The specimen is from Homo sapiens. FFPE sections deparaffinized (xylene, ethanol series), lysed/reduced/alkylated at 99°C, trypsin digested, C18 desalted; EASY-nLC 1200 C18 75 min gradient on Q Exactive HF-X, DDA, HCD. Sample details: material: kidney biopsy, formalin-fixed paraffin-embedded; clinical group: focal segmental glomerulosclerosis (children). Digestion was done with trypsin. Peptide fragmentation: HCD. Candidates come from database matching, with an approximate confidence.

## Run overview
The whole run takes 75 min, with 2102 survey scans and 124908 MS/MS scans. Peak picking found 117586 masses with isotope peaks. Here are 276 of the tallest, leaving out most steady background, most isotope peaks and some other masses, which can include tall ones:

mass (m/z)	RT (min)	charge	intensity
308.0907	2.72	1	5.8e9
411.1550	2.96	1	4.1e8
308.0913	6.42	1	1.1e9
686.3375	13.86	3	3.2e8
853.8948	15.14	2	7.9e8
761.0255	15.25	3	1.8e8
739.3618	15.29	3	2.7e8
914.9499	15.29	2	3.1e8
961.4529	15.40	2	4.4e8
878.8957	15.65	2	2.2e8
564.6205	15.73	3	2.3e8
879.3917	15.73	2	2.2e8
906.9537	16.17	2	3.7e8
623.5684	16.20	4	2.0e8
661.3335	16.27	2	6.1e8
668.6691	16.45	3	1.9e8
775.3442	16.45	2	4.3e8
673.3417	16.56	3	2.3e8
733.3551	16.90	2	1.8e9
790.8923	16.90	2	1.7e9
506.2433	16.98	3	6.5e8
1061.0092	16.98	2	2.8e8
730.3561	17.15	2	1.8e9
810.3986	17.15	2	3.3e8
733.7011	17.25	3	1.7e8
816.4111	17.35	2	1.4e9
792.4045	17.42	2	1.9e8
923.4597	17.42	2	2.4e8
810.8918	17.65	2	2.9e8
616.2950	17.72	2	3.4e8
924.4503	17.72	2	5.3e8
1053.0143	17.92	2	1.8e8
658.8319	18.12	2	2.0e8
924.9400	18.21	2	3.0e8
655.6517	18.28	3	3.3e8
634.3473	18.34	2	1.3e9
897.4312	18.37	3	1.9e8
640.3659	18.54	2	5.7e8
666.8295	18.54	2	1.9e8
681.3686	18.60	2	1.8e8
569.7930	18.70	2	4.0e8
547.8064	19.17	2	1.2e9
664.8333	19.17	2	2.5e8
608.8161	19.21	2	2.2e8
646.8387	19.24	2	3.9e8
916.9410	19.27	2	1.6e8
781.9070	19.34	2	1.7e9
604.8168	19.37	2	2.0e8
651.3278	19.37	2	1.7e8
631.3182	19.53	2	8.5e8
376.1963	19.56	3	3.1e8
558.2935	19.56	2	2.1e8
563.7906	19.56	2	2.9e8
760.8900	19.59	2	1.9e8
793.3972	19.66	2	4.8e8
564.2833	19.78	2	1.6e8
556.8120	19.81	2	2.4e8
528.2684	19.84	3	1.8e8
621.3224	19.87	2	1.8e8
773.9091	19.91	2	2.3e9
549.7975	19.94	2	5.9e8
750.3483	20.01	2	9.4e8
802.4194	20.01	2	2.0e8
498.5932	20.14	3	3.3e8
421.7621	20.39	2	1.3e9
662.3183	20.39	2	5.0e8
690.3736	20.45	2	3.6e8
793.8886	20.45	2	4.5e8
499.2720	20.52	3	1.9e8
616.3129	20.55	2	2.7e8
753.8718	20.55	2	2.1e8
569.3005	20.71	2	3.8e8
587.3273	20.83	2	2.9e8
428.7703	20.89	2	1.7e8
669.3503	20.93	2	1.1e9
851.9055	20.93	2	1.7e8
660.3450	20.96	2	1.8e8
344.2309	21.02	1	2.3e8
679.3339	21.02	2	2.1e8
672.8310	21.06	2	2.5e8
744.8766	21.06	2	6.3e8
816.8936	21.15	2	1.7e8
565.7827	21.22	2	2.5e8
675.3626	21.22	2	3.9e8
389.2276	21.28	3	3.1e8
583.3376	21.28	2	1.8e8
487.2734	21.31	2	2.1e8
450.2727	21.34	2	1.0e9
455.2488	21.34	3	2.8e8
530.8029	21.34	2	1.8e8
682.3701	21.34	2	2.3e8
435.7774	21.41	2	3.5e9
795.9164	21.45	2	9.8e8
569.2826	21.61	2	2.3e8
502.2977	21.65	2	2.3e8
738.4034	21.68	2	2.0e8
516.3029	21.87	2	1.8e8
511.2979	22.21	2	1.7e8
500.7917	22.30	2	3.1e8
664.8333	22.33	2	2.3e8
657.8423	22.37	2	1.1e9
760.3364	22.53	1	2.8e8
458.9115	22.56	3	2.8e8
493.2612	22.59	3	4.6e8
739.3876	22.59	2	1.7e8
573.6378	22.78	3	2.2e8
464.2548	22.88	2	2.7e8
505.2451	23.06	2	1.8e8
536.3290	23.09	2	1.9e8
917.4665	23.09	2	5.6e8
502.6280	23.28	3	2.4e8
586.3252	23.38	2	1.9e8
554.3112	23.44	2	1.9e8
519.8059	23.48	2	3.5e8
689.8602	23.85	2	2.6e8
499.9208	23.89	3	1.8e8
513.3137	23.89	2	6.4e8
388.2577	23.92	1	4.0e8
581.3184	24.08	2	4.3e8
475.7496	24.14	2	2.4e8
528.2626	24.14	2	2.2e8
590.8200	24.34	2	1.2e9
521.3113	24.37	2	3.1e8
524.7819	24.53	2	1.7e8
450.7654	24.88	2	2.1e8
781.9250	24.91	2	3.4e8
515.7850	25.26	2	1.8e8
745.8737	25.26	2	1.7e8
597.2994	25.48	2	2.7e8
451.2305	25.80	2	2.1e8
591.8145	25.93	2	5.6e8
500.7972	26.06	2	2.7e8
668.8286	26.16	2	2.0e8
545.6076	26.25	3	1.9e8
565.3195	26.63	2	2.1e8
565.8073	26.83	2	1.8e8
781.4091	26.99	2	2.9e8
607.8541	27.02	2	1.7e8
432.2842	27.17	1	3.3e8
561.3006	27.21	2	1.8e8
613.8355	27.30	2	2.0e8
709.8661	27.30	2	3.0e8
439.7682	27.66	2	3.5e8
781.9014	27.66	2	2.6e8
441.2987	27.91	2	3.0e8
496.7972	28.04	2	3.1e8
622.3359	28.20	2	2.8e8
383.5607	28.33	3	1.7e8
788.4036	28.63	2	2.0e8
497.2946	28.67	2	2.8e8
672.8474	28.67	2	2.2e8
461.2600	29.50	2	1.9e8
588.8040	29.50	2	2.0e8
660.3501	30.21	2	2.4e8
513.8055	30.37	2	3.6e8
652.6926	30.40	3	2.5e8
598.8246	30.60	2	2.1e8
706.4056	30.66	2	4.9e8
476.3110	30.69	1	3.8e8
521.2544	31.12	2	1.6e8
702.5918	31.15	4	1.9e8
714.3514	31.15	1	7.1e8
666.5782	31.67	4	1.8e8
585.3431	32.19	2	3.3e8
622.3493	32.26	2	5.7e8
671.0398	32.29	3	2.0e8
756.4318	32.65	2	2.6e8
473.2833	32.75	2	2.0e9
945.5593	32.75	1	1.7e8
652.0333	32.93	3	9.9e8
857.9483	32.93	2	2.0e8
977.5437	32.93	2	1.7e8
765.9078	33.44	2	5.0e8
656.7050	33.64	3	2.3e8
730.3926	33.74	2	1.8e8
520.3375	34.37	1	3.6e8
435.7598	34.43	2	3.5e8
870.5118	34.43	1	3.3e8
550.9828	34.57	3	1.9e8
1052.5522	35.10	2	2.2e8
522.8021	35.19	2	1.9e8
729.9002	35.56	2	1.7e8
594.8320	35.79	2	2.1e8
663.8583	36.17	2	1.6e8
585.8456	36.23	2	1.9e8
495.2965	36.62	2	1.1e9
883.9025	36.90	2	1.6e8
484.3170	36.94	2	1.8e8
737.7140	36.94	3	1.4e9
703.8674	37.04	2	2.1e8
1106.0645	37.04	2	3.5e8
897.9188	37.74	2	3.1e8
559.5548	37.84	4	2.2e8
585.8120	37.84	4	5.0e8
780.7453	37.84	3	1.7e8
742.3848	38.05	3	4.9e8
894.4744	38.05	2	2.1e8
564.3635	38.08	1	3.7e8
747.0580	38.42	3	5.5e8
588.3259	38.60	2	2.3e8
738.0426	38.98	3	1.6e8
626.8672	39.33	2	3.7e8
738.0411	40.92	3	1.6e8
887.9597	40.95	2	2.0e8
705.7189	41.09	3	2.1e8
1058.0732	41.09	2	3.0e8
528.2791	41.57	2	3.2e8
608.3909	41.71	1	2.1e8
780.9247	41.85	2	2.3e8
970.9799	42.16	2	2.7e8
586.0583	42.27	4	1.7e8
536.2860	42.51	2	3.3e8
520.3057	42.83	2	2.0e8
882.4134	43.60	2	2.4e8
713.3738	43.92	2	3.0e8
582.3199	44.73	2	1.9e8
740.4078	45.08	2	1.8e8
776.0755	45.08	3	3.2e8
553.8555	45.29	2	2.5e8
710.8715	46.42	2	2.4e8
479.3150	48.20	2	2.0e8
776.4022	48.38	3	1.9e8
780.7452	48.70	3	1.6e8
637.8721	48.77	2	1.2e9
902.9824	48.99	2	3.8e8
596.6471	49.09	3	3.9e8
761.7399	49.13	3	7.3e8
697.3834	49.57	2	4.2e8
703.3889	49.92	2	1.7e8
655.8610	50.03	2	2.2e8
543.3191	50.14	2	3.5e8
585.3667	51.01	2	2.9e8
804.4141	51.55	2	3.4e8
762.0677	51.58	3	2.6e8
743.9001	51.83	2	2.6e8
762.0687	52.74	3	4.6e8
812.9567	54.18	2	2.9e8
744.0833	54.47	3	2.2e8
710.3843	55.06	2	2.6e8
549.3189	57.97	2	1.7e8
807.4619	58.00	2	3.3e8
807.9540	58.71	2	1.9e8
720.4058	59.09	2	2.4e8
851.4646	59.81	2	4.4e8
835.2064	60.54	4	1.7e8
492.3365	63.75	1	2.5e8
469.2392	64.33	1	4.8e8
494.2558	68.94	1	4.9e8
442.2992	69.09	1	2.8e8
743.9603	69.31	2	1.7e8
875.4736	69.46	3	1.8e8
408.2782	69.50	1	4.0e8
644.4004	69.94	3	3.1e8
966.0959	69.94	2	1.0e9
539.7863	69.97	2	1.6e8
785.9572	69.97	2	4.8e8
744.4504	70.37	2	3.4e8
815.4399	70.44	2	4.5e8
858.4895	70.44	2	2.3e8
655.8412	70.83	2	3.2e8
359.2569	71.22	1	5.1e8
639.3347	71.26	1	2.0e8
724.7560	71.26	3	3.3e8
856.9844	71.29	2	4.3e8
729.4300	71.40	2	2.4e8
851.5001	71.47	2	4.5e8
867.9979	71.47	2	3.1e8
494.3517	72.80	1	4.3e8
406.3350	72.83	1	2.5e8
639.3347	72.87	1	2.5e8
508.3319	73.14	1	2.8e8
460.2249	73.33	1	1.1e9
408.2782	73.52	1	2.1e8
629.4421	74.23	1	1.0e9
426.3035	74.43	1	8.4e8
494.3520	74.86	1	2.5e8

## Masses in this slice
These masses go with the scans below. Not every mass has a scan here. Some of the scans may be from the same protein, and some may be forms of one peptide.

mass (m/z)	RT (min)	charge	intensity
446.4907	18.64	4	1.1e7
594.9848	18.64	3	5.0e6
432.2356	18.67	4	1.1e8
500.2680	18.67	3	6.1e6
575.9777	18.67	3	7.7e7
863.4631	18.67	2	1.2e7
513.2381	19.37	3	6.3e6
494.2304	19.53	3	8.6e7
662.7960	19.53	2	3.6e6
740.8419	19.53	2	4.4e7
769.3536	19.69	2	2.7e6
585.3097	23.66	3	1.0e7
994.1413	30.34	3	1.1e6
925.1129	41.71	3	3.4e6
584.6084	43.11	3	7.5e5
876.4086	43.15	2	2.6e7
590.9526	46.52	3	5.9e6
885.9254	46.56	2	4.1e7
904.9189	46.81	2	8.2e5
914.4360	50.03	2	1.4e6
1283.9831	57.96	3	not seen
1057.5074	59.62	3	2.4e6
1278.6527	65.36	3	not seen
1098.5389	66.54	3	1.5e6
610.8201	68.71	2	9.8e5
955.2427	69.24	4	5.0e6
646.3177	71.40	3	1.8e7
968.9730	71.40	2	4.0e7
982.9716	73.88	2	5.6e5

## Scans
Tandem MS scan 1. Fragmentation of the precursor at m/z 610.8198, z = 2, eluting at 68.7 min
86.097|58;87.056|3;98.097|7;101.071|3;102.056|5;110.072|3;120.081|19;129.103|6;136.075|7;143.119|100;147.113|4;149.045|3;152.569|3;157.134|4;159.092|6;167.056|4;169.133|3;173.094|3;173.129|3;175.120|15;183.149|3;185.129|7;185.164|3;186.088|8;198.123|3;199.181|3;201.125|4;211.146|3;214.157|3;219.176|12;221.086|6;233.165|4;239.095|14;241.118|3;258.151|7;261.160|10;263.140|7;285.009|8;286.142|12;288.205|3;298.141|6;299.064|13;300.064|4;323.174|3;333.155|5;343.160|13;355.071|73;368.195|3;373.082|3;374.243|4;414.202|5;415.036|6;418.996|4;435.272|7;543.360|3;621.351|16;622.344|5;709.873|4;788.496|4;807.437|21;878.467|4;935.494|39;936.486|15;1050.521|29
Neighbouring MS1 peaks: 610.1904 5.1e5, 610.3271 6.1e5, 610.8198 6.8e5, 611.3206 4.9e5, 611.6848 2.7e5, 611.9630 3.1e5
Putative peptide: [Carbamidomethyl]-LDGAWWFLR, probability 85%
Protein: Tubulointerstitial nephritis antigen-like (TINAGL1, Q9GZM7)
Matched peaks: 86.097 -> imm. L/I, 120.081 -> imm. F, 143.119 -> a1, 159.092 -> imm. W, 175.120 -> y1, 233.165 -> FL-CO internal, 258.151 -> a2, 261.160 -> FL internal, 286.142 -> b2, 288.205 -> y2, 343.160 -> b3, 414.202 -> b4, 435.272 -> y3, 621.351 -> y4, 807.437 -> y5, 878.467 -> y6, 935.494 -> y7, 1050.521 -> y8

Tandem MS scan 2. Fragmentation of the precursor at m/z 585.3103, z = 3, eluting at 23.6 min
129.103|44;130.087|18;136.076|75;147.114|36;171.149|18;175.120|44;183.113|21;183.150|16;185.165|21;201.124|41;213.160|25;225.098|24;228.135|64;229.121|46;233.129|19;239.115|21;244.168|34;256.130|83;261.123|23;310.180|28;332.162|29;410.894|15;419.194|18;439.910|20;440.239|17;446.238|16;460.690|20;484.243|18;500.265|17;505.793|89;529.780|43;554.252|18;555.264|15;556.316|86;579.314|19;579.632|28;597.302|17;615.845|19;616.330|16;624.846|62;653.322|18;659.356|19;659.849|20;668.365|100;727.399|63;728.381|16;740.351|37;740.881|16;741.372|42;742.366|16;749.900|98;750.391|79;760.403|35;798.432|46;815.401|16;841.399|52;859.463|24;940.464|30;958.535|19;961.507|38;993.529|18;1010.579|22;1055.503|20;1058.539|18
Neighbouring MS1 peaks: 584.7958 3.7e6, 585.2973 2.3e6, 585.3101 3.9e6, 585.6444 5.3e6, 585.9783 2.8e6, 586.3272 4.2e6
Putative peptide: [Formyl]-GGIYSHTPVSLGRPER, probability 80%
Protein: Tubulointerstitial nephritis antigen-like (TINAGL1, Q9GZM7), if the peptide is right
Matched peaks: 136.076 -> imm. Y, 175.120 -> y1, 183.113 -> SL-H2O internal, 201.124 -> SL internal, 225.098 -> SH internal, 228.135 -> a3, 239.115 -> HT internal, 256.130 -> b3, 419.194 -> b4, 500.265 -> y13^3+, 505.793 -> y9^2+, 556.316 -> y10^2+, 579.632 -> prec-NH3^3+, 615.845 -> y11-H2O^2+, 616.330 -> y11-NH3^2+, 624.846 -> y11^2+, 659.356 -> y12-H2O^2+, 659.849 -> y12-NH3^2+, 668.365 -> y12^2+, 740.881 -> y13-H2O^2+, 749.900 -> y13^2+, 940.464 -> b9, 1010.579 -> y9

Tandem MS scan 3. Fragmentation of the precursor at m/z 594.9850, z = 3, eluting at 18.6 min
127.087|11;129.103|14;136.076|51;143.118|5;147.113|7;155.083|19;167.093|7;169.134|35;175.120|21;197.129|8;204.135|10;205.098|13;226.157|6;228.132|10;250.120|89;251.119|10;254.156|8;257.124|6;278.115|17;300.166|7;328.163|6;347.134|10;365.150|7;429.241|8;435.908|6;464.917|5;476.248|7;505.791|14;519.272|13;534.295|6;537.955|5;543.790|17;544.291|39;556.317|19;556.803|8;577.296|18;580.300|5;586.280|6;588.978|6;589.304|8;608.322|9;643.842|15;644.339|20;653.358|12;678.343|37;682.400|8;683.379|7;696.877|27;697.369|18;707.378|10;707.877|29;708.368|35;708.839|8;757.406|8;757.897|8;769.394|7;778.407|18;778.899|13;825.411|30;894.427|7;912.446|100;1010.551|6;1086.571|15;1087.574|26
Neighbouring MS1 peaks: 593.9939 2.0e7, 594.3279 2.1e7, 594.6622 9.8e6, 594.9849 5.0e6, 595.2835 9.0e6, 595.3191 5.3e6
Putative peptide: GGIYSH[Carbamidomethyl]TPVSLGRPER, probability 40%
Protein: Tubulointerstitial nephritis antigen-like (TINAGL1, Q9GZM7), if the peptide is right
Matched peaks: 136.076 -> imm. Y, 175.120 -> y1, 505.791 -> y9^2+, 519.272 -> y13^3+, 556.317 -> y10^2+, 588.978 -> prec-H2O^3+, 589.304 -> prec-NH3^3+, 653.358 -> y11^2+, 696.877 -> y12^2+, 769.394 -> y13-H2O^2+, 778.407 -> y13^2+

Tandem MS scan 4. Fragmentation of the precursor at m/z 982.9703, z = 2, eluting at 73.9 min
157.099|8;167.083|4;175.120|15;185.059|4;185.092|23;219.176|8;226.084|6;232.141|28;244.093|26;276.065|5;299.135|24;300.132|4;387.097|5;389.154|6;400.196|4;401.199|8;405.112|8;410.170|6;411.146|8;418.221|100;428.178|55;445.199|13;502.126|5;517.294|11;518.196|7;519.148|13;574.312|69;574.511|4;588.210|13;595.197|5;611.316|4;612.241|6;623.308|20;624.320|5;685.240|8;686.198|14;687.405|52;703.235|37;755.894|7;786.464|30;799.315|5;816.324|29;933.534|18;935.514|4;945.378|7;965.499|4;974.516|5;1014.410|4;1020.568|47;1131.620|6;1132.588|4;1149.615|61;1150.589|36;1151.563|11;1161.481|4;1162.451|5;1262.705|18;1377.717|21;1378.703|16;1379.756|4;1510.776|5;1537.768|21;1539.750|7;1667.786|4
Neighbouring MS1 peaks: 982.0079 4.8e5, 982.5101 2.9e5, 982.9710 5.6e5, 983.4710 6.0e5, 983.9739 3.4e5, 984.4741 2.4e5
Putative peptide: [Formyl]-GVNEC[Carbamidomethyl]DIESFVLGVWGR, probability 85%
Protein: Tubulointerstitial nephritis antigen-like (TINAGL1, Q9GZM7)
Matched peaks: 157.099 -> a2, 167.083 -> b2-H2O, 175.120 -> y1, 185.092 -> b2, 226.084 -> NE-H2O internal, 232.141 -> y2, 244.093 -> NE internal, 276.065 -> C[Carbamidomethyl]D internal, 299.135 -> b3, 387.097 -> EC[Carbamidomethyl]D-H2O internal, 389.154 -> C[Carbamidomethyl]DI internal, 401.199 -> y3-NH3, 405.112 -> EC[Carbamidomethyl]D internal, 410.170 -> b4-H2O, 411.146 -> b4-NH3, 418.221 -> y3, 428.178 -> b4, 517.294 -> y4, 518.196 -> EC[Carbamidomethyl]DI internal, 574.312 -> y5, 588.210 -> b5, 687.405 -> y6, 703.235 -> b6, 786.464 -> y7, 816.324 -> b7, 933.534 -> y8, 945.378 -> b8, 1020.568 -> y9, 1132.588 -> y10-NH3, 1149.615 -> y10, 1162.451 -> b10-NH3, 1262.705 -> y11, 1377.717 -> y12, 1537.768 -> y13

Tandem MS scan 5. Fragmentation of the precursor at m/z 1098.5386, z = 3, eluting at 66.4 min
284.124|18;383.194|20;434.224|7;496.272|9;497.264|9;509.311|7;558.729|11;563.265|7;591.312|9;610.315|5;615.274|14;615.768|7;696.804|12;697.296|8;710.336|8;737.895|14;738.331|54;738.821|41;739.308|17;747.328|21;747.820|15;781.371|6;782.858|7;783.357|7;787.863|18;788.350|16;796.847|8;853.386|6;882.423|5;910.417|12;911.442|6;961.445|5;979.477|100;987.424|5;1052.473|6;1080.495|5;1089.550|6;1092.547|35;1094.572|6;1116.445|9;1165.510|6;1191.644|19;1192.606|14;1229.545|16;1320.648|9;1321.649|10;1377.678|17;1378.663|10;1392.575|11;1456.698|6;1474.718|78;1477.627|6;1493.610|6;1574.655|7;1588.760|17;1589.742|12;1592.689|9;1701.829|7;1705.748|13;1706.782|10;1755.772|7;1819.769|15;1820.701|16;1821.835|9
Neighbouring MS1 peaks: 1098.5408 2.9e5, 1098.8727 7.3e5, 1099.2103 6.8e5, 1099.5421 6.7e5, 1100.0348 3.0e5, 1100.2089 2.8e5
Putative peptide: PSSSVM[Oxidation]NMHEIYTVLNPGEVLPTAFEASEK, probability 60%; PSSSVMNM[Oxidation]HEIYTVLNPGEVLPTAFEASEK, probability 30%; P[Oxidation]SSSVMNMHEIYTVLNPGEVLPTAFEASEK, probability 10%
Protein: Tubulointerstitial nephritis antigen-like (TINAGL1, Q9GZM7)
Matched peaks (best match): 284.124 -> PGE internal, 434.224 -> y4, 496.272 -> PGEVL internal, 558.729 -> b10^2+, 563.265 -> y5, 615.274 -> b11^2+, 696.804 -> b12^2+, 710.336 -> y6, 738.331 -> b13-H2O^2+, 738.821 -> b13-NH3^2+, 747.328 -> b13^2+, 781.371 -> y7, 787.863 -> b14-H2O^2+, 788.350 -> b14-NH3^2+, 796.847 -> b14^2+, 853.386 -> b15^2+, 882.423 -> y8, 910.417 -> b16^2+, 961.445 -> y9-H2O, 979.477 -> y9, 1089.550 -> y20^2+, 1092.547 -> y10, 1116.445 -> b10, 1191.644 -> y11, 1229.545 -> b11, 1320.648 -> y12, 1321.649 -> y12 isotope, 1377.678 -> y13, 1392.575 -> b12, 1474.718 -> y14, 1493.610 -> b13, 1588.760 -> y15, 1589.742 -> y29-H2O^2+, 1592.689 -> b14

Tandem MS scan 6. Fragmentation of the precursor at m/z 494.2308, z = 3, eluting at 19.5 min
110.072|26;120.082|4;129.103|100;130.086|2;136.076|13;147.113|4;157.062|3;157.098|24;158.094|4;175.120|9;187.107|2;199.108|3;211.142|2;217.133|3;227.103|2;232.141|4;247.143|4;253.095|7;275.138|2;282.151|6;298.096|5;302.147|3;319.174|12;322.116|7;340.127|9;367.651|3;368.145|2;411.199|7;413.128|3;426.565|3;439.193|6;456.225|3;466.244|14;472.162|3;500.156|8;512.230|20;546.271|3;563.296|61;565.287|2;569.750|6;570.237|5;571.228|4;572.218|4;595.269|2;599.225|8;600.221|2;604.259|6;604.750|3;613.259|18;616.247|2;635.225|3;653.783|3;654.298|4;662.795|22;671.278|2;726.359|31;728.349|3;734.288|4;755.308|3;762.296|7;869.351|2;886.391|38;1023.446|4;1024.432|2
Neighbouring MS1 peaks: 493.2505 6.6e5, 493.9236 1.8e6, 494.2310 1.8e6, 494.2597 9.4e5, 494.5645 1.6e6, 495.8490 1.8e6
Putative peptide: GVVSDHC[Carbamidomethyl]YPFSGR, probability 99%
Protein: Tubulointerstitial nephritis antigen-like (TINAGL1, Q9GZM7)
Matched peaks: 110.072 -> imm. H, 120.082 -> imm. F, 129.103 -> a2, 136.076 -> imm. Y, 157.098 -> b2, 158.094 -> y1-NH3, 175.120 -> y1, 187.107 -> VS internal, 232.141 -> y2, 253.095 -> DH internal, 282.151 -> y5^2+, 298.096 -> HC[Carbamidomethyl] internal, 302.147 -> y3-NH3, 319.174 -> y3, 322.116 -> SDH-H2O internal, 340.127 -> SDH internal, 413.128 -> DHC[Carbamidomethyl] internal, 439.193 -> VSDH internal, 466.244 -> y4, 500.156 -> SDHC[Carbamidomethyl] internal, 512.230 -> y8^2+, 546.271 -> y5-NH3, 563.296 -> y5, 604.259 -> y10-H2O^2+, 604.750 -> y10-NH3^2+, 613.259 -> y10^2+, 653.783 -> b12^2+, 662.795 -> y11^2+, 726.359 -> y6, 886.391 -> y7, 1023.446 -> y8

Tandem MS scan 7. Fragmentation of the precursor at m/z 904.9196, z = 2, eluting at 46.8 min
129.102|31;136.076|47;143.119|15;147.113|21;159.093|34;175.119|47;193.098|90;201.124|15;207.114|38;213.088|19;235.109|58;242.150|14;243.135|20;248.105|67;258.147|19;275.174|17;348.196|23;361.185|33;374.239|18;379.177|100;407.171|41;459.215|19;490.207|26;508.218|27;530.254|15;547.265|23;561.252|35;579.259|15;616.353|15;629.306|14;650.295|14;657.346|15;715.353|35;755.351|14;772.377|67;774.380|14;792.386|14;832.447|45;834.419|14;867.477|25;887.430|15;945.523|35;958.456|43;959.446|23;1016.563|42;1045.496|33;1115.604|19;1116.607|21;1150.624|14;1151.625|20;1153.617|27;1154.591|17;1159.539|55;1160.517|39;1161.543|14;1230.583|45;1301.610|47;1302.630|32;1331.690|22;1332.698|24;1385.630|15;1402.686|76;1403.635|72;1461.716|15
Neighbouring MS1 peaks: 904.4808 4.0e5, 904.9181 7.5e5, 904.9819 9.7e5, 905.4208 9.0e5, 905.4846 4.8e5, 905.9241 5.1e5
Putative peptide: [Carbamidomethyl]-YWTAANSWGPAWGER, probability 75%
Protein: Tubulointerstitial nephritis antigen-like (TINAGL1, Q9GZM7), if the peptide is right
Matched peaks: 136.076 -> imm. Y, 159.093 -> imm. W, 175.119 -> y1, 193.098 -> a1, 361.185 -> y3, 379.177 -> a2, 407.171 -> b2, 490.207 -> b3-H2O, 508.218 -> b3, 547.265 -> y4, 561.252 -> b4-H2O, 579.259 -> b4, 650.295 -> b5, 715.353 -> y6, 755.351 -> y7-NH3, 772.377 -> y7, 958.456 -> y8, 1045.496 -> y9, 1159.539 -> y10, 1230.583 -> y11, 1301.610 -> y12, 1385.630 -> y13-NH3

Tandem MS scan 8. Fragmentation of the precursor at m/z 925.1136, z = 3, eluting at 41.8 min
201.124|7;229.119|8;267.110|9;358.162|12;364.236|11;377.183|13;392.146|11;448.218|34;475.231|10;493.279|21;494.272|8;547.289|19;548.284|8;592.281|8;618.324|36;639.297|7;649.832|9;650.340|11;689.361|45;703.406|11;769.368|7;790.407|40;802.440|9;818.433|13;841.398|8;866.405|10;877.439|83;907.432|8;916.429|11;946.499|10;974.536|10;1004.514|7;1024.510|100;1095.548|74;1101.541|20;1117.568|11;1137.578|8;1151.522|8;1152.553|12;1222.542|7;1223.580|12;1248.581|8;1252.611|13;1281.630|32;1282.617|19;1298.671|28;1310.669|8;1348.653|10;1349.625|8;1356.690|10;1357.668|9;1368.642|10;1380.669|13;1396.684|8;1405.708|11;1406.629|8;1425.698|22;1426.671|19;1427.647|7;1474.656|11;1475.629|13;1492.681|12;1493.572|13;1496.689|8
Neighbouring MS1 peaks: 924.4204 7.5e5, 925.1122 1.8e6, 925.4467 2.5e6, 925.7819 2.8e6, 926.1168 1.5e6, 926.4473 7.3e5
Putative peptide: LIHEPLDQGNC[Carbamidomethyl]AGSWAFSTAAVASDR, probability 99%
Protein: Tubulointerstitial nephritis antigen-like (TINAGL1, Q9GZM7)
Matched peaks: 201.124 -> LD-CO internal, 229.119 -> LD internal, 267.110 -> HE internal, 364.236 -> b3, 377.183 -> y3, 448.218 -> y4, 493.279 -> b4, 547.289 -> y5, 548.284 -> y11^2+, 618.324 -> y6, 639.297 -> b11^2+, 689.361 -> y7, 703.406 -> b6, 790.407 -> y8, 818.433 -> b7, 866.405 -> b16-H2O^2+, 877.439 -> y9, 946.499 -> b8, 1024.510 -> y10, 1095.548 -> y11, 1117.568 -> b10, 1281.630 -> y12, 1348.653 -> b12, 1368.642 -> y13, 1425.698 -> y14, 1474.656 -> b14-H2O, 1475.629 -> b14-NH3, 1492.681 -> b14, 1496.689 -> y15

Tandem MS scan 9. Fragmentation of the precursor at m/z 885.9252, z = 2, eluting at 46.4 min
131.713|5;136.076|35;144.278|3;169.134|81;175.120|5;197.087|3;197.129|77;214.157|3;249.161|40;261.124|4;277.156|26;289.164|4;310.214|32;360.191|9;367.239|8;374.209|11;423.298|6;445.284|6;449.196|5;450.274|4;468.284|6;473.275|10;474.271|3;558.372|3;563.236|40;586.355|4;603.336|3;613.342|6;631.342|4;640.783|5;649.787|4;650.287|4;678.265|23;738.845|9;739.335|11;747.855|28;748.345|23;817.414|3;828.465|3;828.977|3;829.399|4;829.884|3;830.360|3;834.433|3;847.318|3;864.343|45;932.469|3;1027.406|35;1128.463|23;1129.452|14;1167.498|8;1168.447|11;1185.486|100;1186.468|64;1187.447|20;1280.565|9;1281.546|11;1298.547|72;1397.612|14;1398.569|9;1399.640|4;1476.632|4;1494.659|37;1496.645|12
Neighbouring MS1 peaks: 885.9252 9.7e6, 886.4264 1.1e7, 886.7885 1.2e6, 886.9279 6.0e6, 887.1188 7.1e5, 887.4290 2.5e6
Putative peptide: IYPVLGTYWDNC[Carbamidomethyl]NR, probability 99%
Protein: Tubulointerstitial nephritis antigen-like (TINAGL1, Q9GZM7)
Matched peaks: 136.076 -> imm. Y, 169.134 -> PV-CO internal, 175.120 -> y1, 197.129 -> PV internal, 249.161 -> a2, 261.124 -> YP internal, 277.156 -> b2, 289.164 -> y2, 310.214 -> PVL internal, 360.191 -> YPV internal, 374.209 -> b3, 445.284 -> a4, 449.196 -> y3, 468.284 -> PVLGT internal, 473.275 -> b4, 563.236 -> y4, 586.355 -> b5, 640.783 -> y10-H2O^2+, 649.787 -> y10^2+, 650.287 -> y10^2+ isotope, 678.265 -> y5, 738.845 -> y12-H2O^2+, 739.335 -> y12-NH3^2+, 747.855 -> y12^2+, 847.318 -> y6-NH3, 864.343 -> y6, 1027.406 -> y7, 1128.463 -> y8, 1168.447 -> y9-NH3, 1185.486 -> y9, 1280.565 -> y10-H2O, 1281.546 -> y10-NH3, 1298.547 -> y10, 1397.612 -> y11, 1494.659 -> y12

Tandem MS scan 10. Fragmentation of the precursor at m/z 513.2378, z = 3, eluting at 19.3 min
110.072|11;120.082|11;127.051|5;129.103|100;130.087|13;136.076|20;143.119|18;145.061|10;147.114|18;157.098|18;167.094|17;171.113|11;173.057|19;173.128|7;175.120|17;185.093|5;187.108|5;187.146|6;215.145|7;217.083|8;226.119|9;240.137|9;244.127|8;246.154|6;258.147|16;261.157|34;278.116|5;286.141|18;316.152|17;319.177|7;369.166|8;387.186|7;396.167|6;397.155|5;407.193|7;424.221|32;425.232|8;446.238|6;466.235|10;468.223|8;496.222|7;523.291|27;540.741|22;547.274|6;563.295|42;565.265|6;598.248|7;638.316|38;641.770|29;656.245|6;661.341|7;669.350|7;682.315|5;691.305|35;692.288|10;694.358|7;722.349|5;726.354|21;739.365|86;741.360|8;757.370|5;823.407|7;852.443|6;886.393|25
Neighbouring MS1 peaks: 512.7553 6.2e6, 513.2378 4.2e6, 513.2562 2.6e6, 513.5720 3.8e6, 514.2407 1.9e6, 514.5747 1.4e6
Against scan 6, the neutral mass is about 57.02 Da heavier. The peaks in common include that scan's b2, y1, y3, y4, y5, y6 and y7. Moved by the same mass, divided by the ion's charge: scan 6's y8^2+ to 540.741, y10^2+ to 641.770, y11^2+ to 691.305.
Putative peptide: GVVSDH[Carbamidomethyl]C[Carbamidomethyl]YPFSGR, probability 90%
Protein: Tubulointerstitial nephritis antigen-like (TINAGL1, Q9GZM7)
Matched peaks: 110.072 -> imm. H, 120.082 -> imm. F, 129.103 -> a2, 136.076 -> imm. Y, 157.098 -> b2, 175.120 -> y1, 319.177 -> y3, 466.235 -> y4, 540.741 -> y8^2+, 563.295 -> y5, 598.248 -> y9^2+, 641.770 -> y10^2+, 691.305 -> y11^2+, 726.354 -> y6, 886.393 -> y7

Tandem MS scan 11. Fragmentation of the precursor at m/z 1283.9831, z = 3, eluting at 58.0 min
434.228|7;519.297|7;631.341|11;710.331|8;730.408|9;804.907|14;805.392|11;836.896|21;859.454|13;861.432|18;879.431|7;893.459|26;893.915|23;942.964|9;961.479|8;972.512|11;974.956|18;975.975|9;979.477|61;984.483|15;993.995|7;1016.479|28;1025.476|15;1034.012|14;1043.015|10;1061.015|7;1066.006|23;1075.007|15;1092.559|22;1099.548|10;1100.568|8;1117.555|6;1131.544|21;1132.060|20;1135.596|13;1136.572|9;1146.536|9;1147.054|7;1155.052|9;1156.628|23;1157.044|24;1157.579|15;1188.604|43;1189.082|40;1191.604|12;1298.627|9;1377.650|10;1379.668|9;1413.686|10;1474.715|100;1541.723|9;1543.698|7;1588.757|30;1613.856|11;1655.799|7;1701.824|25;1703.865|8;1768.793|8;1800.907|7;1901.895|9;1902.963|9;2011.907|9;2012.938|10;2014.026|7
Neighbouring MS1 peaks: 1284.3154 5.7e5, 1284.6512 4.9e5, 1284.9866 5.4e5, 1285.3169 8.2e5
Putative peptide: LGTIRPSSSVM[Oxidation]NM[Oxidation]HEIYTVLNPGEVLPTAFEASEK, probability 90%
Protein: Tubulointerstitial nephritis antigen-like (TINAGL1, Q9GZM7)
Matched peaks: 434.228 -> y4, 710.331 -> y6, 836.896 -> b15^2+, 942.964 -> y18-NH3^2+, 961.479 -> y9-H2O, 974.956 -> b17^2+, 979.477 -> y9, 1016.479 -> b18-H2O^2+, 1025.476 -> b18^2+, 1066.006 -> b19-H2O^2+, 1075.007 -> b19^2+, 1092.559 -> y10, 1131.544 -> b20^2+, 1188.604 -> b21^2+, 1191.604 -> y11, 1377.650 -> y13, 1379.668 -> b25^2+, 1474.715 -> y14, 1543.698 -> b14, 1588.757 -> y15, 1701.824 -> y16, 1768.793 -> b16-NH3, 1800.907 -> y17

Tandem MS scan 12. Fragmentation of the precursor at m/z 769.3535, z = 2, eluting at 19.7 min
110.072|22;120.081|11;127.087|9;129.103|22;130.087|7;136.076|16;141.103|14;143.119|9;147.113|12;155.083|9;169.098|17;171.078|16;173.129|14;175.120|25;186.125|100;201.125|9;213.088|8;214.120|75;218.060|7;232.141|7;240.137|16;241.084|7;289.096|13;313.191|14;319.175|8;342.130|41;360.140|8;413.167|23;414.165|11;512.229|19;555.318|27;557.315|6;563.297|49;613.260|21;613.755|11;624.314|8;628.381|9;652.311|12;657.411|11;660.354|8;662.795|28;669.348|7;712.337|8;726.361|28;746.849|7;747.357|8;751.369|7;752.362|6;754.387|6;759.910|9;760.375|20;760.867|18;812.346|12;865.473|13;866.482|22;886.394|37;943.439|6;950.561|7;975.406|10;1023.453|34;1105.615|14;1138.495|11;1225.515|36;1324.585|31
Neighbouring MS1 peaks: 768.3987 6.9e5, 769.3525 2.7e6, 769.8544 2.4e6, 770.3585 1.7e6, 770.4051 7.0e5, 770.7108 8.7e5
The same neutral mass as scan 10, at another charge and at about the same time. A modification may sit on another residue here, which would move the fragments between the two sites. Shared peaks include scan 10's y1, y3, y5, y6 and y7.
Putative peptide: [Carbamidomethyl]-GVVSDHC[Carbamidomethyl]YPFSGR, probability 85%
Protein: Tubulointerstitial nephritis antigen-like (TINAGL1, Q9GZM7)
Matched peaks: 110.072 -> imm. H, 120.081 -> imm. F, 136.076 -> imm. Y, 175.120 -> y1, 186.125 -> a2, 214.120 -> b2, 232.141 -> y2, 313.191 -> b3, 319.175 -> y3, 512.229 -> y8^2+, 563.297 -> y5, 613.260 -> y10^2+, 624.314 -> a6, 652.311 -> b6, 662.795 -> y11^2+, 712.337 -> y12^2+, 726.361 -> y6, 812.346 -> b7, 886.394 -> y7, 975.406 -> b8, 1023.453 -> y8, 1225.515 -> y10, 1324.585 -> y11

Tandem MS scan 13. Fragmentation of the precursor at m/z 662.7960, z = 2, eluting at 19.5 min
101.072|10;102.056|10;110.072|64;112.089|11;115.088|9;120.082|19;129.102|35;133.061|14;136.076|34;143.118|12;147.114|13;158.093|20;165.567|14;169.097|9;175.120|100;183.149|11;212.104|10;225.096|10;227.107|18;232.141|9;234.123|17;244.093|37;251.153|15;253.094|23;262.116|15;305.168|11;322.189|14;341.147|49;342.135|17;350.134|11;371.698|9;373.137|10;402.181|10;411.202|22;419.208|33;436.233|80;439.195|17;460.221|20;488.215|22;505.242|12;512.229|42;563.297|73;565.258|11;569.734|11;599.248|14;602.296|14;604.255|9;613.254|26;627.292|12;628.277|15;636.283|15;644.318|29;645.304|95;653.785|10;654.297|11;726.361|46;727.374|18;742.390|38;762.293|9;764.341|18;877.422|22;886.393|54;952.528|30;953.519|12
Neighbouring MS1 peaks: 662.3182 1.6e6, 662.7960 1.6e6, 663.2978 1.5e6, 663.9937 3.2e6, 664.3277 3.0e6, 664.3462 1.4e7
Compared with scan 6, the neutral mass is about 156.09 Da lighter. The two peak together, so the shorter may have broken off the longer in the ion source. Recurring here: scan 6's y1, y2, y5, y6, y7, y8^2+ and y10^2+.
Putative peptide: VSDHC[Carbamidomethyl]YPFSGR, probability 99%
Protein: Tubulointerstitial nephritis antigen-like (TINAGL1, Q9GZM7)
Matched peaks: 110.072 -> imm. H, 112.089 -> imm. R-NH3, 120.082 -> imm. F, 136.076 -> imm. Y, 158.093 -> y1-NH3, 169.097 -> b2-H2O, 175.120 -> y1, 232.141 -> y2, 411.202 -> a4, 439.195 -> b4, 512.229 -> y8^2+, 563.297 -> y5, 604.255 -> y10-H2O^2+, 613.254 -> y10^2+, 653.785 -> prec-H2O^2+, 726.361 -> y6, 762.293 -> b6, 886.393 -> y7

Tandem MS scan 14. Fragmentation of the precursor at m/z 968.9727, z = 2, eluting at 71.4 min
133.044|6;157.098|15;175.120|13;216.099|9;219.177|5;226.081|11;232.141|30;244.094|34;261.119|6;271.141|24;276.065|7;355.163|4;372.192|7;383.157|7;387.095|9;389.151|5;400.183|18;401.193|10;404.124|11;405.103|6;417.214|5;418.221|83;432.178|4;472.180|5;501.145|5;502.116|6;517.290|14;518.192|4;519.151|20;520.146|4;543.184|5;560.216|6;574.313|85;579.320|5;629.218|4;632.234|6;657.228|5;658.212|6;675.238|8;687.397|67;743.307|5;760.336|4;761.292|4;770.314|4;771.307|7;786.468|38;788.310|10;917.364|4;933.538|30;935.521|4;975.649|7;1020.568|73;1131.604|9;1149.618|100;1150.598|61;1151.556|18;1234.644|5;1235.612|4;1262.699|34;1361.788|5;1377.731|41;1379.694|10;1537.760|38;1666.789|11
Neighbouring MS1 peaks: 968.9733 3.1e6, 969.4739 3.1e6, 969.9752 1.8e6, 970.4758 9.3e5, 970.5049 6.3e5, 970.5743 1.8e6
Compared with scan 4, this peptide measures about 28.00 Da lighter. The peaks in common include that scan's y6, y7, y8, y9, y10, y11, y12 and y13. Moved by the same mass: that scan's b2 to 157.098, b3 to 271.141, b4 to 400.183, b5 to 560.216, b6 to 675.238.
Putative peptide: GVNEC[Carbamidomethyl]DIESFVLGVWGR, probability 99%
Protein: Tubulointerstitial nephritis antigen-like (TINAGL1, Q9GZM7)
Matched peaks: 133.044 -> imm. C(cam), 157.098 -> b2, 175.120 -> y1, 216.099 -> NE-CO internal, 226.081 -> NE-H2O internal, 232.141 -> y2, 244.094 -> NE internal, 271.141 -> b3, 276.065 -> C[Carbamidomethyl]D internal, 372.192 -> a4, 383.157 -> b4-NH3, 389.151 -> C[Carbamidomethyl]DI internal, 400.183 -> b4, 401.193 -> y3-NH3, 404.124 -> NEC[Carbamidomethyl] internal, 418.221 -> y3, 517.290 -> y4, 518.192 -> EC[Carbamidomethyl]DI internal, 519.151 -> NEC[Carbamidomethyl]D internal, 543.184 -> b5-NH3, 560.216 -> b5, 574.313 -> y5, 657.228 -> b6-H2O, 658.212 -> b6-NH3, 675.238 -> b6, 687.397 -> y6, 770.314 -> b7-H2O, 771.307 -> b7-NH3, 786.468 -> y7, 917.364 -> b8, 933.538 -> y8, 1020.568 -> y9, 1131.604 -> y10-H2O, 1149.618 -> y10, 1262.699 -> y11, 1377.731 -> y12, 1537.760 -> y13, 1666.789 -> y14

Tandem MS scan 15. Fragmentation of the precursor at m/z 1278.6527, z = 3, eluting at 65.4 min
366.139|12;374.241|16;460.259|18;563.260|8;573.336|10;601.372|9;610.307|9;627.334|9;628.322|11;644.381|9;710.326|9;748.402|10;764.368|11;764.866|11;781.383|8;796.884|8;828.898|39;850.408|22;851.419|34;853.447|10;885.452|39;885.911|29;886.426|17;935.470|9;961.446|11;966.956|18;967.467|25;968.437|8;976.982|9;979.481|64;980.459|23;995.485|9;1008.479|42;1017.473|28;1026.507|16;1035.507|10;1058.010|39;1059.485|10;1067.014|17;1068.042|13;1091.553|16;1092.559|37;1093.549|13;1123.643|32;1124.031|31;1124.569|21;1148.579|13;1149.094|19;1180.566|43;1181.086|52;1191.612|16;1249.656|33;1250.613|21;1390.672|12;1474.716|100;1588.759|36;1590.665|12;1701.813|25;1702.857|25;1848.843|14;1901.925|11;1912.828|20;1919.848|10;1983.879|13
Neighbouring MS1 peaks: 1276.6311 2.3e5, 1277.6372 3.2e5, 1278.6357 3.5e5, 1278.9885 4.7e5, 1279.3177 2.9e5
Compared with scan 11, this peptide measures about 15.99 Da lighter. Shared peaks include scan 11's y6, y9, y10, y11, y14 and y15. Moved by the same mass, divided by the ion's charge: that scan's b15^2+ to 828.898, b17^2+ to 966.956, b18^2+ to 1017.473, b19^2+ to 1067.014.
Putative peptide: LGTIRPSSSVM[Oxidation]NMHEIYTVLNPGEVLPTAFEASEK, probability 60%; LGTIRPSSSVMNM[Oxidation]HEIYTVLNPGEVLPTAFEASEK, probability 25%
Protein: Tubulointerstitial nephritis antigen-like (TINAGL1, Q9GZM7)
Matched peaks (best match): 563.260 -> y5, 710.326 -> y6, 764.368 -> b14^2+, 764.866 -> b14^2+ isotope, 781.383 -> y7, 828.898 -> b15^2+, 851.419 -> y16^2+, 885.452 -> b16^2+, 961.446 -> y9-H2O, 966.956 -> b17^2+, 979.481 -> y9, 1008.479 -> b18-H2O^2+, 1017.473 -> b18^2+, 1058.010 -> b19-H2O^2+, 1067.014 -> b19^2+, 1092.559 -> y10, 1180.566 -> b21^2+, 1191.612 -> y11, 1390.672 -> b13, 1474.716 -> y14, 1588.759 -> y15

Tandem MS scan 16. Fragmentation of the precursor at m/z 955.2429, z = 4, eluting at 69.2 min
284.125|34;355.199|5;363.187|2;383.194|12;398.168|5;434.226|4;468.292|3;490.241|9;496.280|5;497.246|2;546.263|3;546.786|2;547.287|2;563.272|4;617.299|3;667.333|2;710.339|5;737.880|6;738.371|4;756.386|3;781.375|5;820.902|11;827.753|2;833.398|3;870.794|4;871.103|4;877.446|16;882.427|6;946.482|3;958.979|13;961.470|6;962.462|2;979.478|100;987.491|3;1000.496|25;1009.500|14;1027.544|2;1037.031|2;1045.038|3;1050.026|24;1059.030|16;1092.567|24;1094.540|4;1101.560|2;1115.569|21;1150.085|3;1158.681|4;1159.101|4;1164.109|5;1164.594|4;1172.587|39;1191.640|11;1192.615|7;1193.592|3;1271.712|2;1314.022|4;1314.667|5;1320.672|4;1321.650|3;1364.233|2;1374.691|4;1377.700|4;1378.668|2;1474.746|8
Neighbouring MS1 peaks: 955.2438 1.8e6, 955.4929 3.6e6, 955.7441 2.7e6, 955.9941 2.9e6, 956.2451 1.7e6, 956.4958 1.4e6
Relative to scan 11, the neutral mass is about 31.98 Da lighter. Recurring here: scan 11's y4, y6, y9, y10 and y14. Moved by the same mass, divided by the ion's charge: scan 11's b15^2+ to 820.902, b17^2+ to 958.979, b18^2+ to 1009.500, b19^2+ to 1059.030, b20^2+ to 1115.569.
Putative peptide: LGTIRPSSSVMNMHEIYTVLNPGEVLPTAFEASEK, probability 99%
Protein: Tubulointerstitial nephritis antigen-like (TINAGL1, Q9GZM7)
Matched peaks: 284.125 -> PGE internal, 363.187 -> y3, 383.194 -> PGEV internal, 398.168 -> NPGE internal, 434.226 -> y4, 468.292 -> TIRP internal, 490.241 -> y9^2+, 496.280 -> PGEVL internal, 546.786 -> y10^2+, 547.287 -> y10^2+ isotope, 563.272 -> y5, 617.299 -> PTAFEA internal, 710.339 -> y6, 737.880 -> y14^2+, 756.386 -> b14^2+, 781.375 -> y7, 820.902 -> b15^2+, 877.446 -> b16^2+, 882.427 -> y8, 958.979 -> b17^2+, 961.470 -> y9-H2O, 962.462 -> y9-NH3, 979.478 -> y9, 1000.496 -> b18-H2O^2+, 1009.500 -> b18^2+, 1050.026 -> b19-H2O^2+, 1059.030 -> b19^2+, 1092.567 -> y10, 1115.569 -> b20^2+, 1172.587 -> b21^2+, 1191.640 -> y11, 1320.672 -> y12, 1374.691 -> b13, 1377.700 -> y13, 1474.746 -> y14

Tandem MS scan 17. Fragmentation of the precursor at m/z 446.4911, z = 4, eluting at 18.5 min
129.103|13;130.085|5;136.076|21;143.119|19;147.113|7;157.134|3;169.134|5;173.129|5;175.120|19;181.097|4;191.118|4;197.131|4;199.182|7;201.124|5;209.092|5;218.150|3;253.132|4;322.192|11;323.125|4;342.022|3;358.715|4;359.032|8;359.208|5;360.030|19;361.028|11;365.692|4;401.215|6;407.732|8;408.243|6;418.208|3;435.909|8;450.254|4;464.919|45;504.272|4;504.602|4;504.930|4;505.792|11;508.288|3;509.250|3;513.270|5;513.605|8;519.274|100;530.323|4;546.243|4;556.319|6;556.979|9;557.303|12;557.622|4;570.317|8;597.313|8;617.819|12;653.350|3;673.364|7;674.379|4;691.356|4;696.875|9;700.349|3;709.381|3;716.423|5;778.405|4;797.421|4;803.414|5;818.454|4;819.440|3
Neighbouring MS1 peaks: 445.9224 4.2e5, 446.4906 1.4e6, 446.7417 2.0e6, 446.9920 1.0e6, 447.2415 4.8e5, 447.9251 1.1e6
Putative peptide: GGIYSH[Carbamidomethyl]TPVSLGRPER, probability 90%
Protein: Tubulointerstitial nephritis antigen-like (TINAGL1, Q9GZM7)
Matched peaks: 136.076 -> imm. Y, 169.134 -> PV-CO internal, 173.129 -> SL-CO internal, 175.120 -> y1, 197.131 -> PV internal, 201.124 -> SL internal, 401.215 -> y3, 407.732 -> y7^2+, 435.909 -> y11^3+, 464.919 -> y12^3+, 505.792 -> y9^2+, 519.274 -> y13^3+, 556.319 -> y10^2+, 597.313 -> y5-NH3, 653.350 -> y11^2+, 696.875 -> y12^2+, 778.405 -> y13^2+, 797.421 -> y7-NH3

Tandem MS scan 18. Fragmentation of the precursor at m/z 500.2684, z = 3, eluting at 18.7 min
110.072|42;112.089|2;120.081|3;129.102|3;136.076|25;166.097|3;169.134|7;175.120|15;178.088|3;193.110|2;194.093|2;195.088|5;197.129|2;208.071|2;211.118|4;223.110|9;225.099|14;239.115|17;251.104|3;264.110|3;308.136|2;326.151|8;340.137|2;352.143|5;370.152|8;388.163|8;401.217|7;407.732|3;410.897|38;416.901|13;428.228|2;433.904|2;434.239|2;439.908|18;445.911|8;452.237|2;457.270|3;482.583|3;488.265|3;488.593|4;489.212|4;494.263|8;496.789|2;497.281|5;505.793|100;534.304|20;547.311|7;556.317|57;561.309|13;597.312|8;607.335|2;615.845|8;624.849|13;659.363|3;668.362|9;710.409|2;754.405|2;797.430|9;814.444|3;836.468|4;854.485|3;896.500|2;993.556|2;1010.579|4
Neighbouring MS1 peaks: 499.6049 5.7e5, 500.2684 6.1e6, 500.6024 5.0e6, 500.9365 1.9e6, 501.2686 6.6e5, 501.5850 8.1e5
Relative to scan 17, the neutral mass is about 284.15 Da lighter. The two peak together, so the shorter may have broken off the longer in the ion source. Recurring here: scan 17's y1, y3, y7^2+, y9^2+ and y10^2+.
Putative peptide: YSHTPVSLGRPER, probability 99%
Protein: Tubulointerstitial nephritis antigen-like (TINAGL1, Q9GZM7)
Matched peaks: 110.072 -> imm. H, 112.089 -> imm. R-NH3, 136.076 -> imm. Y, 169.134 -> PV-CO internal, 175.120 -> y1, 197.129 -> PV internal, 211.118 -> HT-CO internal, 223.110 -> a2, 225.099 -> SH internal, 239.115 -> HT internal, 251.104 -> b2, 370.152 -> b3-H2O, 388.163 -> b3, 401.217 -> y3, 407.732 -> y7^2+, 416.901 -> y11^3+, 445.911 -> y12^3+, 457.270 -> y8^2+, 489.212 -> b4, 494.263 -> prec-H2O^3+, 496.789 -> y9-H2O^2+, 497.281 -> y9-NH3^2+, 505.793 -> y9^2+, 547.311 -> y10-H2O^2+, 556.317 -> y10^2+, 597.312 -> y5-NH3, 615.845 -> y11-H2O^2+, 624.849 -> y11^2+, 659.363 -> y12-H2O^2+, 668.362 -> y12^2+, 797.430 -> y7-NH3, 896.500 -> y8-NH3, 993.556 -> y9-NH3, 1010.579 -> y9

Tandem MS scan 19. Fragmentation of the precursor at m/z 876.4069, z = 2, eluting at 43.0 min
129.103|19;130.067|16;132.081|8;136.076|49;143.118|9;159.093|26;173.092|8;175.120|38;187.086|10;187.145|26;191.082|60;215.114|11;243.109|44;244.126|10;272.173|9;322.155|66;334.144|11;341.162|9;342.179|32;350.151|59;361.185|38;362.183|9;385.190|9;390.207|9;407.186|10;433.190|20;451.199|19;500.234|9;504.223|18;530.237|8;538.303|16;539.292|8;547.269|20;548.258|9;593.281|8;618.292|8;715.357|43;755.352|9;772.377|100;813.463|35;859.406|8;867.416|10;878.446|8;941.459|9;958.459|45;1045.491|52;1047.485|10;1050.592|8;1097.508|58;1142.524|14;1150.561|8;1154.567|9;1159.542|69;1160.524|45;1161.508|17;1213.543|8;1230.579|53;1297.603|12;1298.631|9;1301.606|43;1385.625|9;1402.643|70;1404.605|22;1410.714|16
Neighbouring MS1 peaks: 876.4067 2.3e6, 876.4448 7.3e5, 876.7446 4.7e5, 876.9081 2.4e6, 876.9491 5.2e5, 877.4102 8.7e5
Putative peptide: YWTAANSWGPAWGER, probability 99%
Protein: Tubulointerstitial nephritis antigen-like (TINAGL1, Q9GZM7)
Matched peaks: 136.076 -> imm. Y, 159.093 -> imm. W, 173.092 -> TA internal, 175.120 -> y1, 322.155 -> a2, 341.162 -> WGP internal, 350.151 -> b2, 361.185 -> y3, 433.190 -> b3-H2O, 451.199 -> b3, 504.223 -> b4-H2O, 530.237 -> y4-NH3, 547.269 -> y4, 593.281 -> b5, 715.357 -> y6, 755.352 -> y7-NH3, 772.377 -> y7, 958.459 -> y8, 1045.491 -> y9, 1159.542 -> y10, 1213.543 -> y11-NH3, 1230.579 -> y11, 1301.606 -> y12, 1385.625 -> y13-NH3, 1402.643 -> y13

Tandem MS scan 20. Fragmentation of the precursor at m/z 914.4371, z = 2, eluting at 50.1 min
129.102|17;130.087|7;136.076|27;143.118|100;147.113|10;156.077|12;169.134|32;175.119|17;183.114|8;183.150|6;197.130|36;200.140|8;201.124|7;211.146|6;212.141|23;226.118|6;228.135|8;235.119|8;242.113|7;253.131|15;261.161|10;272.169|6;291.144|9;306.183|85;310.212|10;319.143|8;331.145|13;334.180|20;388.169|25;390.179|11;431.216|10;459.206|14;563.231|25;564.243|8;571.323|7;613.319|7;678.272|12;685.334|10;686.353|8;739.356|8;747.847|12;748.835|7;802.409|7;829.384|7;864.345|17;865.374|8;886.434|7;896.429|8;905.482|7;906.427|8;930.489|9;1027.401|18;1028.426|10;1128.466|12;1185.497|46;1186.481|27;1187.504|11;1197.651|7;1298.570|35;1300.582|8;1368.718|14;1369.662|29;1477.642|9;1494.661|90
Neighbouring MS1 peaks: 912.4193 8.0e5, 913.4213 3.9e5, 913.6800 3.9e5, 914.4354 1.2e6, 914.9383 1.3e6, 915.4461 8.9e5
Relative to scan 9, the neutral mass is about 57.02 Da heavier. The peaks in common include scan 9's y5, y6, y7, y8, y9, y10, y12 and y12^2+. Shifted by that mass: scan 9's b2 to 334.180.
Putative peptide: [Carbamidomethyl]-IYPVLGTYWDNC[Carbamidomethyl]NR, probability 80%
Protein: Tubulointerstitial nephritis antigen-like (TINAGL1, Q9GZM7), if the peptide is right
Matched peaks: 136.076 -> imm. Y, 143.118 -> a1, 169.134 -> PV-CO internal, 175.119 -> y1, 197.130 -> PV internal, 306.183 -> a2, 310.212 -> PVL internal, 334.180 -> b2, 563.231 -> y4, 678.272 -> y5, 747.847 -> y12^2+, 829.384 -> y13^2+, 864.345 -> y6, 1027.401 -> y7, 1128.466 -> y8, 1185.497 -> y9, 1298.570 -> y10, 1477.642 -> y12-NH3, 1494.661 -> y12

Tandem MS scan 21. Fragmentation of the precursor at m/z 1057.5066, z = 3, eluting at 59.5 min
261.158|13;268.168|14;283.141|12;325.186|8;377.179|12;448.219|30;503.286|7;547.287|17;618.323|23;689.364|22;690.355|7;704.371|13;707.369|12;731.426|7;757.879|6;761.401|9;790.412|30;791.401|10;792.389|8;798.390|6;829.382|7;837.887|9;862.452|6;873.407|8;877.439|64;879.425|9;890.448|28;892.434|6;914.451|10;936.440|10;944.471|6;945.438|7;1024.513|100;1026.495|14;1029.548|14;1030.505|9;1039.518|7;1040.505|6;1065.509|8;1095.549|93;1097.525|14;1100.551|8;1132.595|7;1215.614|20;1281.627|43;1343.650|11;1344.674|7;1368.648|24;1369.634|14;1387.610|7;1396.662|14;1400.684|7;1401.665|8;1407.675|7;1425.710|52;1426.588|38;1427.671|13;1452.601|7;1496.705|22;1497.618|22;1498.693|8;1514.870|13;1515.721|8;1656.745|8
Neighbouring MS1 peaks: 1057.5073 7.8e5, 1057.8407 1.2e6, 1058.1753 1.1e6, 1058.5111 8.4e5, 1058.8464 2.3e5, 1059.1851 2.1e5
Against scan 8, this peptide measures about 397.18 Da heavier. Shared peaks include scan 8's y7, y8, y9, y10, y11, y12, y13 and y15. Moved by the same mass, divided by the ion's charge: that scan's b3 to 761.401 (b6 here), b4 to 890.448 (b7 here), b7 to 1215.614 (b10 here), b8 to 1343.650 (b11 here), b11^2+ to 837.887 (b14^2+ here).
Putative peptide: WPNLIHEPLDQGNC[Carbamidomethyl]AGSWAFSTAAVASDR, probability 99%
Protein: Tubulointerstitial nephritis antigen-like (TINAGL1, Q9GZM7)
Matched peaks: 325.186 -> PNL internal, 377.179 -> y3, 448.219 -> y4, 547.287 -> y5, 618.323 -> y6, 689.364 -> y7, 704.371 -> PNLIHE internal, 757.879 -> b13^2+, 761.401 -> b6, 790.412 -> y8, 829.382 -> b14-NH3^2+, 837.887 -> b14^2+, 873.407 -> b15^2+, 877.439 -> y9, 890.448 -> b7, 936.440 -> b17-H2O^2+, 945.438 -> b17^2+, 1024.513 -> y10, 1095.549 -> y11, 1215.614 -> b10, 1281.627 -> y12, 1343.650 -> b11, 1368.648 -> y13, 1400.684 -> b12, 1407.675 -> y14-H2O, 1496.705 -> y15, 1498.693 -> b28^2+, 1656.745 -> y16

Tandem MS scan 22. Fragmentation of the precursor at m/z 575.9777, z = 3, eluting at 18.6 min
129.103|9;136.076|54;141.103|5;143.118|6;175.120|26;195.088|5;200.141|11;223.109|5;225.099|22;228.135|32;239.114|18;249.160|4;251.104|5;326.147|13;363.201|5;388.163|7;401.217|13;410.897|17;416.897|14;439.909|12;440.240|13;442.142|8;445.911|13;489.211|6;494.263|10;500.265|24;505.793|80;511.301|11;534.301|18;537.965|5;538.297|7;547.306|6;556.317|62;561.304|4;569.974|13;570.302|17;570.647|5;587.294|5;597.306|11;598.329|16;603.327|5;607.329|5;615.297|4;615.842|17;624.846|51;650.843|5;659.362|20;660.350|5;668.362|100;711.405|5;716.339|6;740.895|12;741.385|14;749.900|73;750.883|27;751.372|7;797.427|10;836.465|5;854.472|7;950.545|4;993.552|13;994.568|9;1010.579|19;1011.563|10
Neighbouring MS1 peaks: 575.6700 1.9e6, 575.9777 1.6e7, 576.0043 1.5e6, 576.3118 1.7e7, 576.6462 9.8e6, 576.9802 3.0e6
Against scan 17, this peptide measures about 57.02 Da lighter. The peaks in common include that scan's y1, y3, y9^2+ and y10^2+. Shifted by that mass, divided by the ion's charge: scan 17's y11^2+ to 624.846, y12^2+ to 668.362, y13^2+ to 749.900, y13^3+ to 500.265.
Putative peptide: GGIYSHTPVSLGRPER, probability 90%
Protein: Tubulointerstitial nephritis antigen-like (TINAGL1, Q9GZM7)
Matched peaks: 136.076 -> imm. Y, 175.120 -> y1, 200.141 -> a3, 223.109 -> YS-CO internal, 225.099 -> SH internal, 228.135 -> b3, 239.114 -> HT internal, 251.104 -> YS internal, 326.147 -> SHT internal, 388.163 -> YSH internal, 401.217 -> y3, 489.211 -> YSHT internal, 500.265 -> y13^3+, 505.793 -> y9^2+, 547.306 -> y10-H2O^2+, 556.317 -> y10^2+, 569.974 -> prec-H2O^3+, 570.302 -> prec-NH3^3+, 587.294 -> a6, 615.297 -> b6, 615.842 -> y11-H2O^2+, 624.846 -> y11^2+, 659.362 -> y12-H2O^2+, 668.362 -> y12^2+, 716.339 -> b7, 740.895 -> y13-H2O^2+, 741.385 -> y13-NH3^2+, 749.900 -> y13^2+, 797.427 -> y7-NH3, 993.552 -> y9-NH3, 1010.579 -> y9

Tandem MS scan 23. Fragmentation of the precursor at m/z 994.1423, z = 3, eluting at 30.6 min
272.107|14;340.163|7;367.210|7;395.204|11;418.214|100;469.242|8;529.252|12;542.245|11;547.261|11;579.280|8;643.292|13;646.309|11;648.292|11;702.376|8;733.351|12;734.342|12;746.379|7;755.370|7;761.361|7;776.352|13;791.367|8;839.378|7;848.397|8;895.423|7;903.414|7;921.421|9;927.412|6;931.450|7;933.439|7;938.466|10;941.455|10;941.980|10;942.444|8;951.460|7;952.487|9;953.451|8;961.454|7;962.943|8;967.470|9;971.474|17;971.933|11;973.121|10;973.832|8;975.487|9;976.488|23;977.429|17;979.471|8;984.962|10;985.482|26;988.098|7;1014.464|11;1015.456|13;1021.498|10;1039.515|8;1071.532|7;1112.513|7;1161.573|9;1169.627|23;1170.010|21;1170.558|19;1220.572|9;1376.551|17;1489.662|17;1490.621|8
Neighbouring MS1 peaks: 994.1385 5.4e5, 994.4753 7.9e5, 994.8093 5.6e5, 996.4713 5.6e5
Putative peptide: SLGHM[Oxidation]TPVLSPQNLLSC[Carbamidomethyl]DTHQQQGC[Carbamidomethyl]R, probability 90%
Protein: Tubulointerstitial nephritis antigen-like (TINAGL1, Q9GZM7)
Matched peaks: 367.210 -> a4, 395.204 -> b4, 542.245 -> b5, 643.292 -> b6, 648.292 -> y5, 746.379 -> b14^2+, 776.352 -> y6, 952.487 -> b9, 962.943 -> y16-NH3^2+, 1014.464 -> y8, 1021.498 -> b10-H2O, 1039.515 -> b10, 1112.513 -> y19-NH3^2+, 1376.551 -> y11, 1489.662 -> y12

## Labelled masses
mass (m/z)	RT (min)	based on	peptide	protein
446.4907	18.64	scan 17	GGIYSH[Carbamidomethyl]TPVSLGRPER	TINAGL1
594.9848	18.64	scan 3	GGIYSH[Carbamidomethyl]TPVSLGRPER (only a guess)	TINAGL1, if the peptide is right
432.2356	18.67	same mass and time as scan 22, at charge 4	GGIYSHTPVSLGRPER	TINAGL1
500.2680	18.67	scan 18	YSHTPVSLGRPER	TINAGL1
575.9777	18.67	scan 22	GGIYSHTPVSLGRPER	TINAGL1
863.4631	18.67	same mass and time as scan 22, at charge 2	GGIYSHTPVSLGRPER	TINAGL1
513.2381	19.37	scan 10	GVVSDH[Carbamidomethyl]C[Carbamidomethyl]YPFSGR	TINAGL1
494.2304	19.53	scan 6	GVVSDHC[Carbamidomethyl]YPFSGR	TINAGL1
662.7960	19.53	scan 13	VSDHC[Carbamidomethyl]YPFSGR	TINAGL1
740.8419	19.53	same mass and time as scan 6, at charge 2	GVVSDHC[Carbamidomethyl]YPFSGR	TINAGL1
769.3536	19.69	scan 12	[Carbamidomethyl]-GVVSDHC[Carbamidomethyl]YPFSGR	TINAGL1
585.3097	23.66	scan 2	[Formyl]-GGIYSHTPVSLGRPER (uncertain)	TINAGL1, if the peptide is right
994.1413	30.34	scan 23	SLGHM[Oxidation]TPVLSPQNLLSC[Carbamidomethyl]DTHQQQGC[Carbamidomethyl]R	TINAGL1
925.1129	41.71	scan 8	LIHEPLDQGNC[Carbamidomethyl]AGSWAFSTAAVASDR	TINAGL1
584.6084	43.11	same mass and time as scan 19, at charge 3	YWTAANSWGPAWGER	TINAGL1
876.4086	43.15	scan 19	YWTAANSWGPAWGER	TINAGL1
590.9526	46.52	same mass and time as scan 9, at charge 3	IYPVLGTYWDNC[Carbamidomethyl]NR	TINAGL1
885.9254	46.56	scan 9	IYPVLGTYWDNC[Carbamidomethyl]NR	TINAGL1
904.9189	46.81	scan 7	[Carbamidomethyl]-YWTAANSWGPAWGER (uncertain)	TINAGL1, if the peptide is right
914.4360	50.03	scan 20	[Carbamidomethyl]-IYPVLGTYWDNC[Carbamidomethyl]NR (uncertain)	TINAGL1, if the peptide is right
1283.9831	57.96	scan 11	LGTIRPSSSVM[Oxidation]NM[Oxidation]HEIYTVLNPGEVLPTAFEASEK	TINAGL1
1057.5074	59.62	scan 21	WPNLIHEPLDQGNC[Carbamidomethyl]AGSWAFSTAAVASDR	TINAGL1
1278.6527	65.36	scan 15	LGTIRPSSSVM[Oxidation]NMHEIYTVLNPGEVLPTAFEASEK (site uncertain)	TINAGL1
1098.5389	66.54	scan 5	PSSSVM[Oxidation]NMHEIYTVLNPGEVLPTAFEASEK (site uncertain)	TINAGL1
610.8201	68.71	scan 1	[Carbamidomethyl]-LDGAWWFLR	TINAGL1
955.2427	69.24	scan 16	LGTIRPSSSVMNMHEIYTVLNPGEVLPTAFEASEK	TINAGL1
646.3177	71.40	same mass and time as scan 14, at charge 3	GVNEC[Carbamidomethyl]DIESFVLGVWGR	TINAGL1
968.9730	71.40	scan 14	GVNEC[Carbamidomethyl]DIESFVLGVWGR	TINAGL1
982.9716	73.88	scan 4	[Formyl]-GVNEC[Carbamidomethyl]DIESFVLGVWGR	TINAGL1

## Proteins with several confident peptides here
- Scans 1, 4, 5, 6, 8, 9, 10, 11, 12, 13, 14, 15, 16, 17, 18, 19, 21, 22 and 23: 13 peptides of Tubulointerstitial nephritis antigen-like (TINAGL1, Q9GZM7). These scans cover residues 111-124, 178-241, 246-271, 275-283, 286-298, 378-393, 420-434 and 442-458 of its 467 residues. Scans 2, 3, 7 and 20 may belong here too.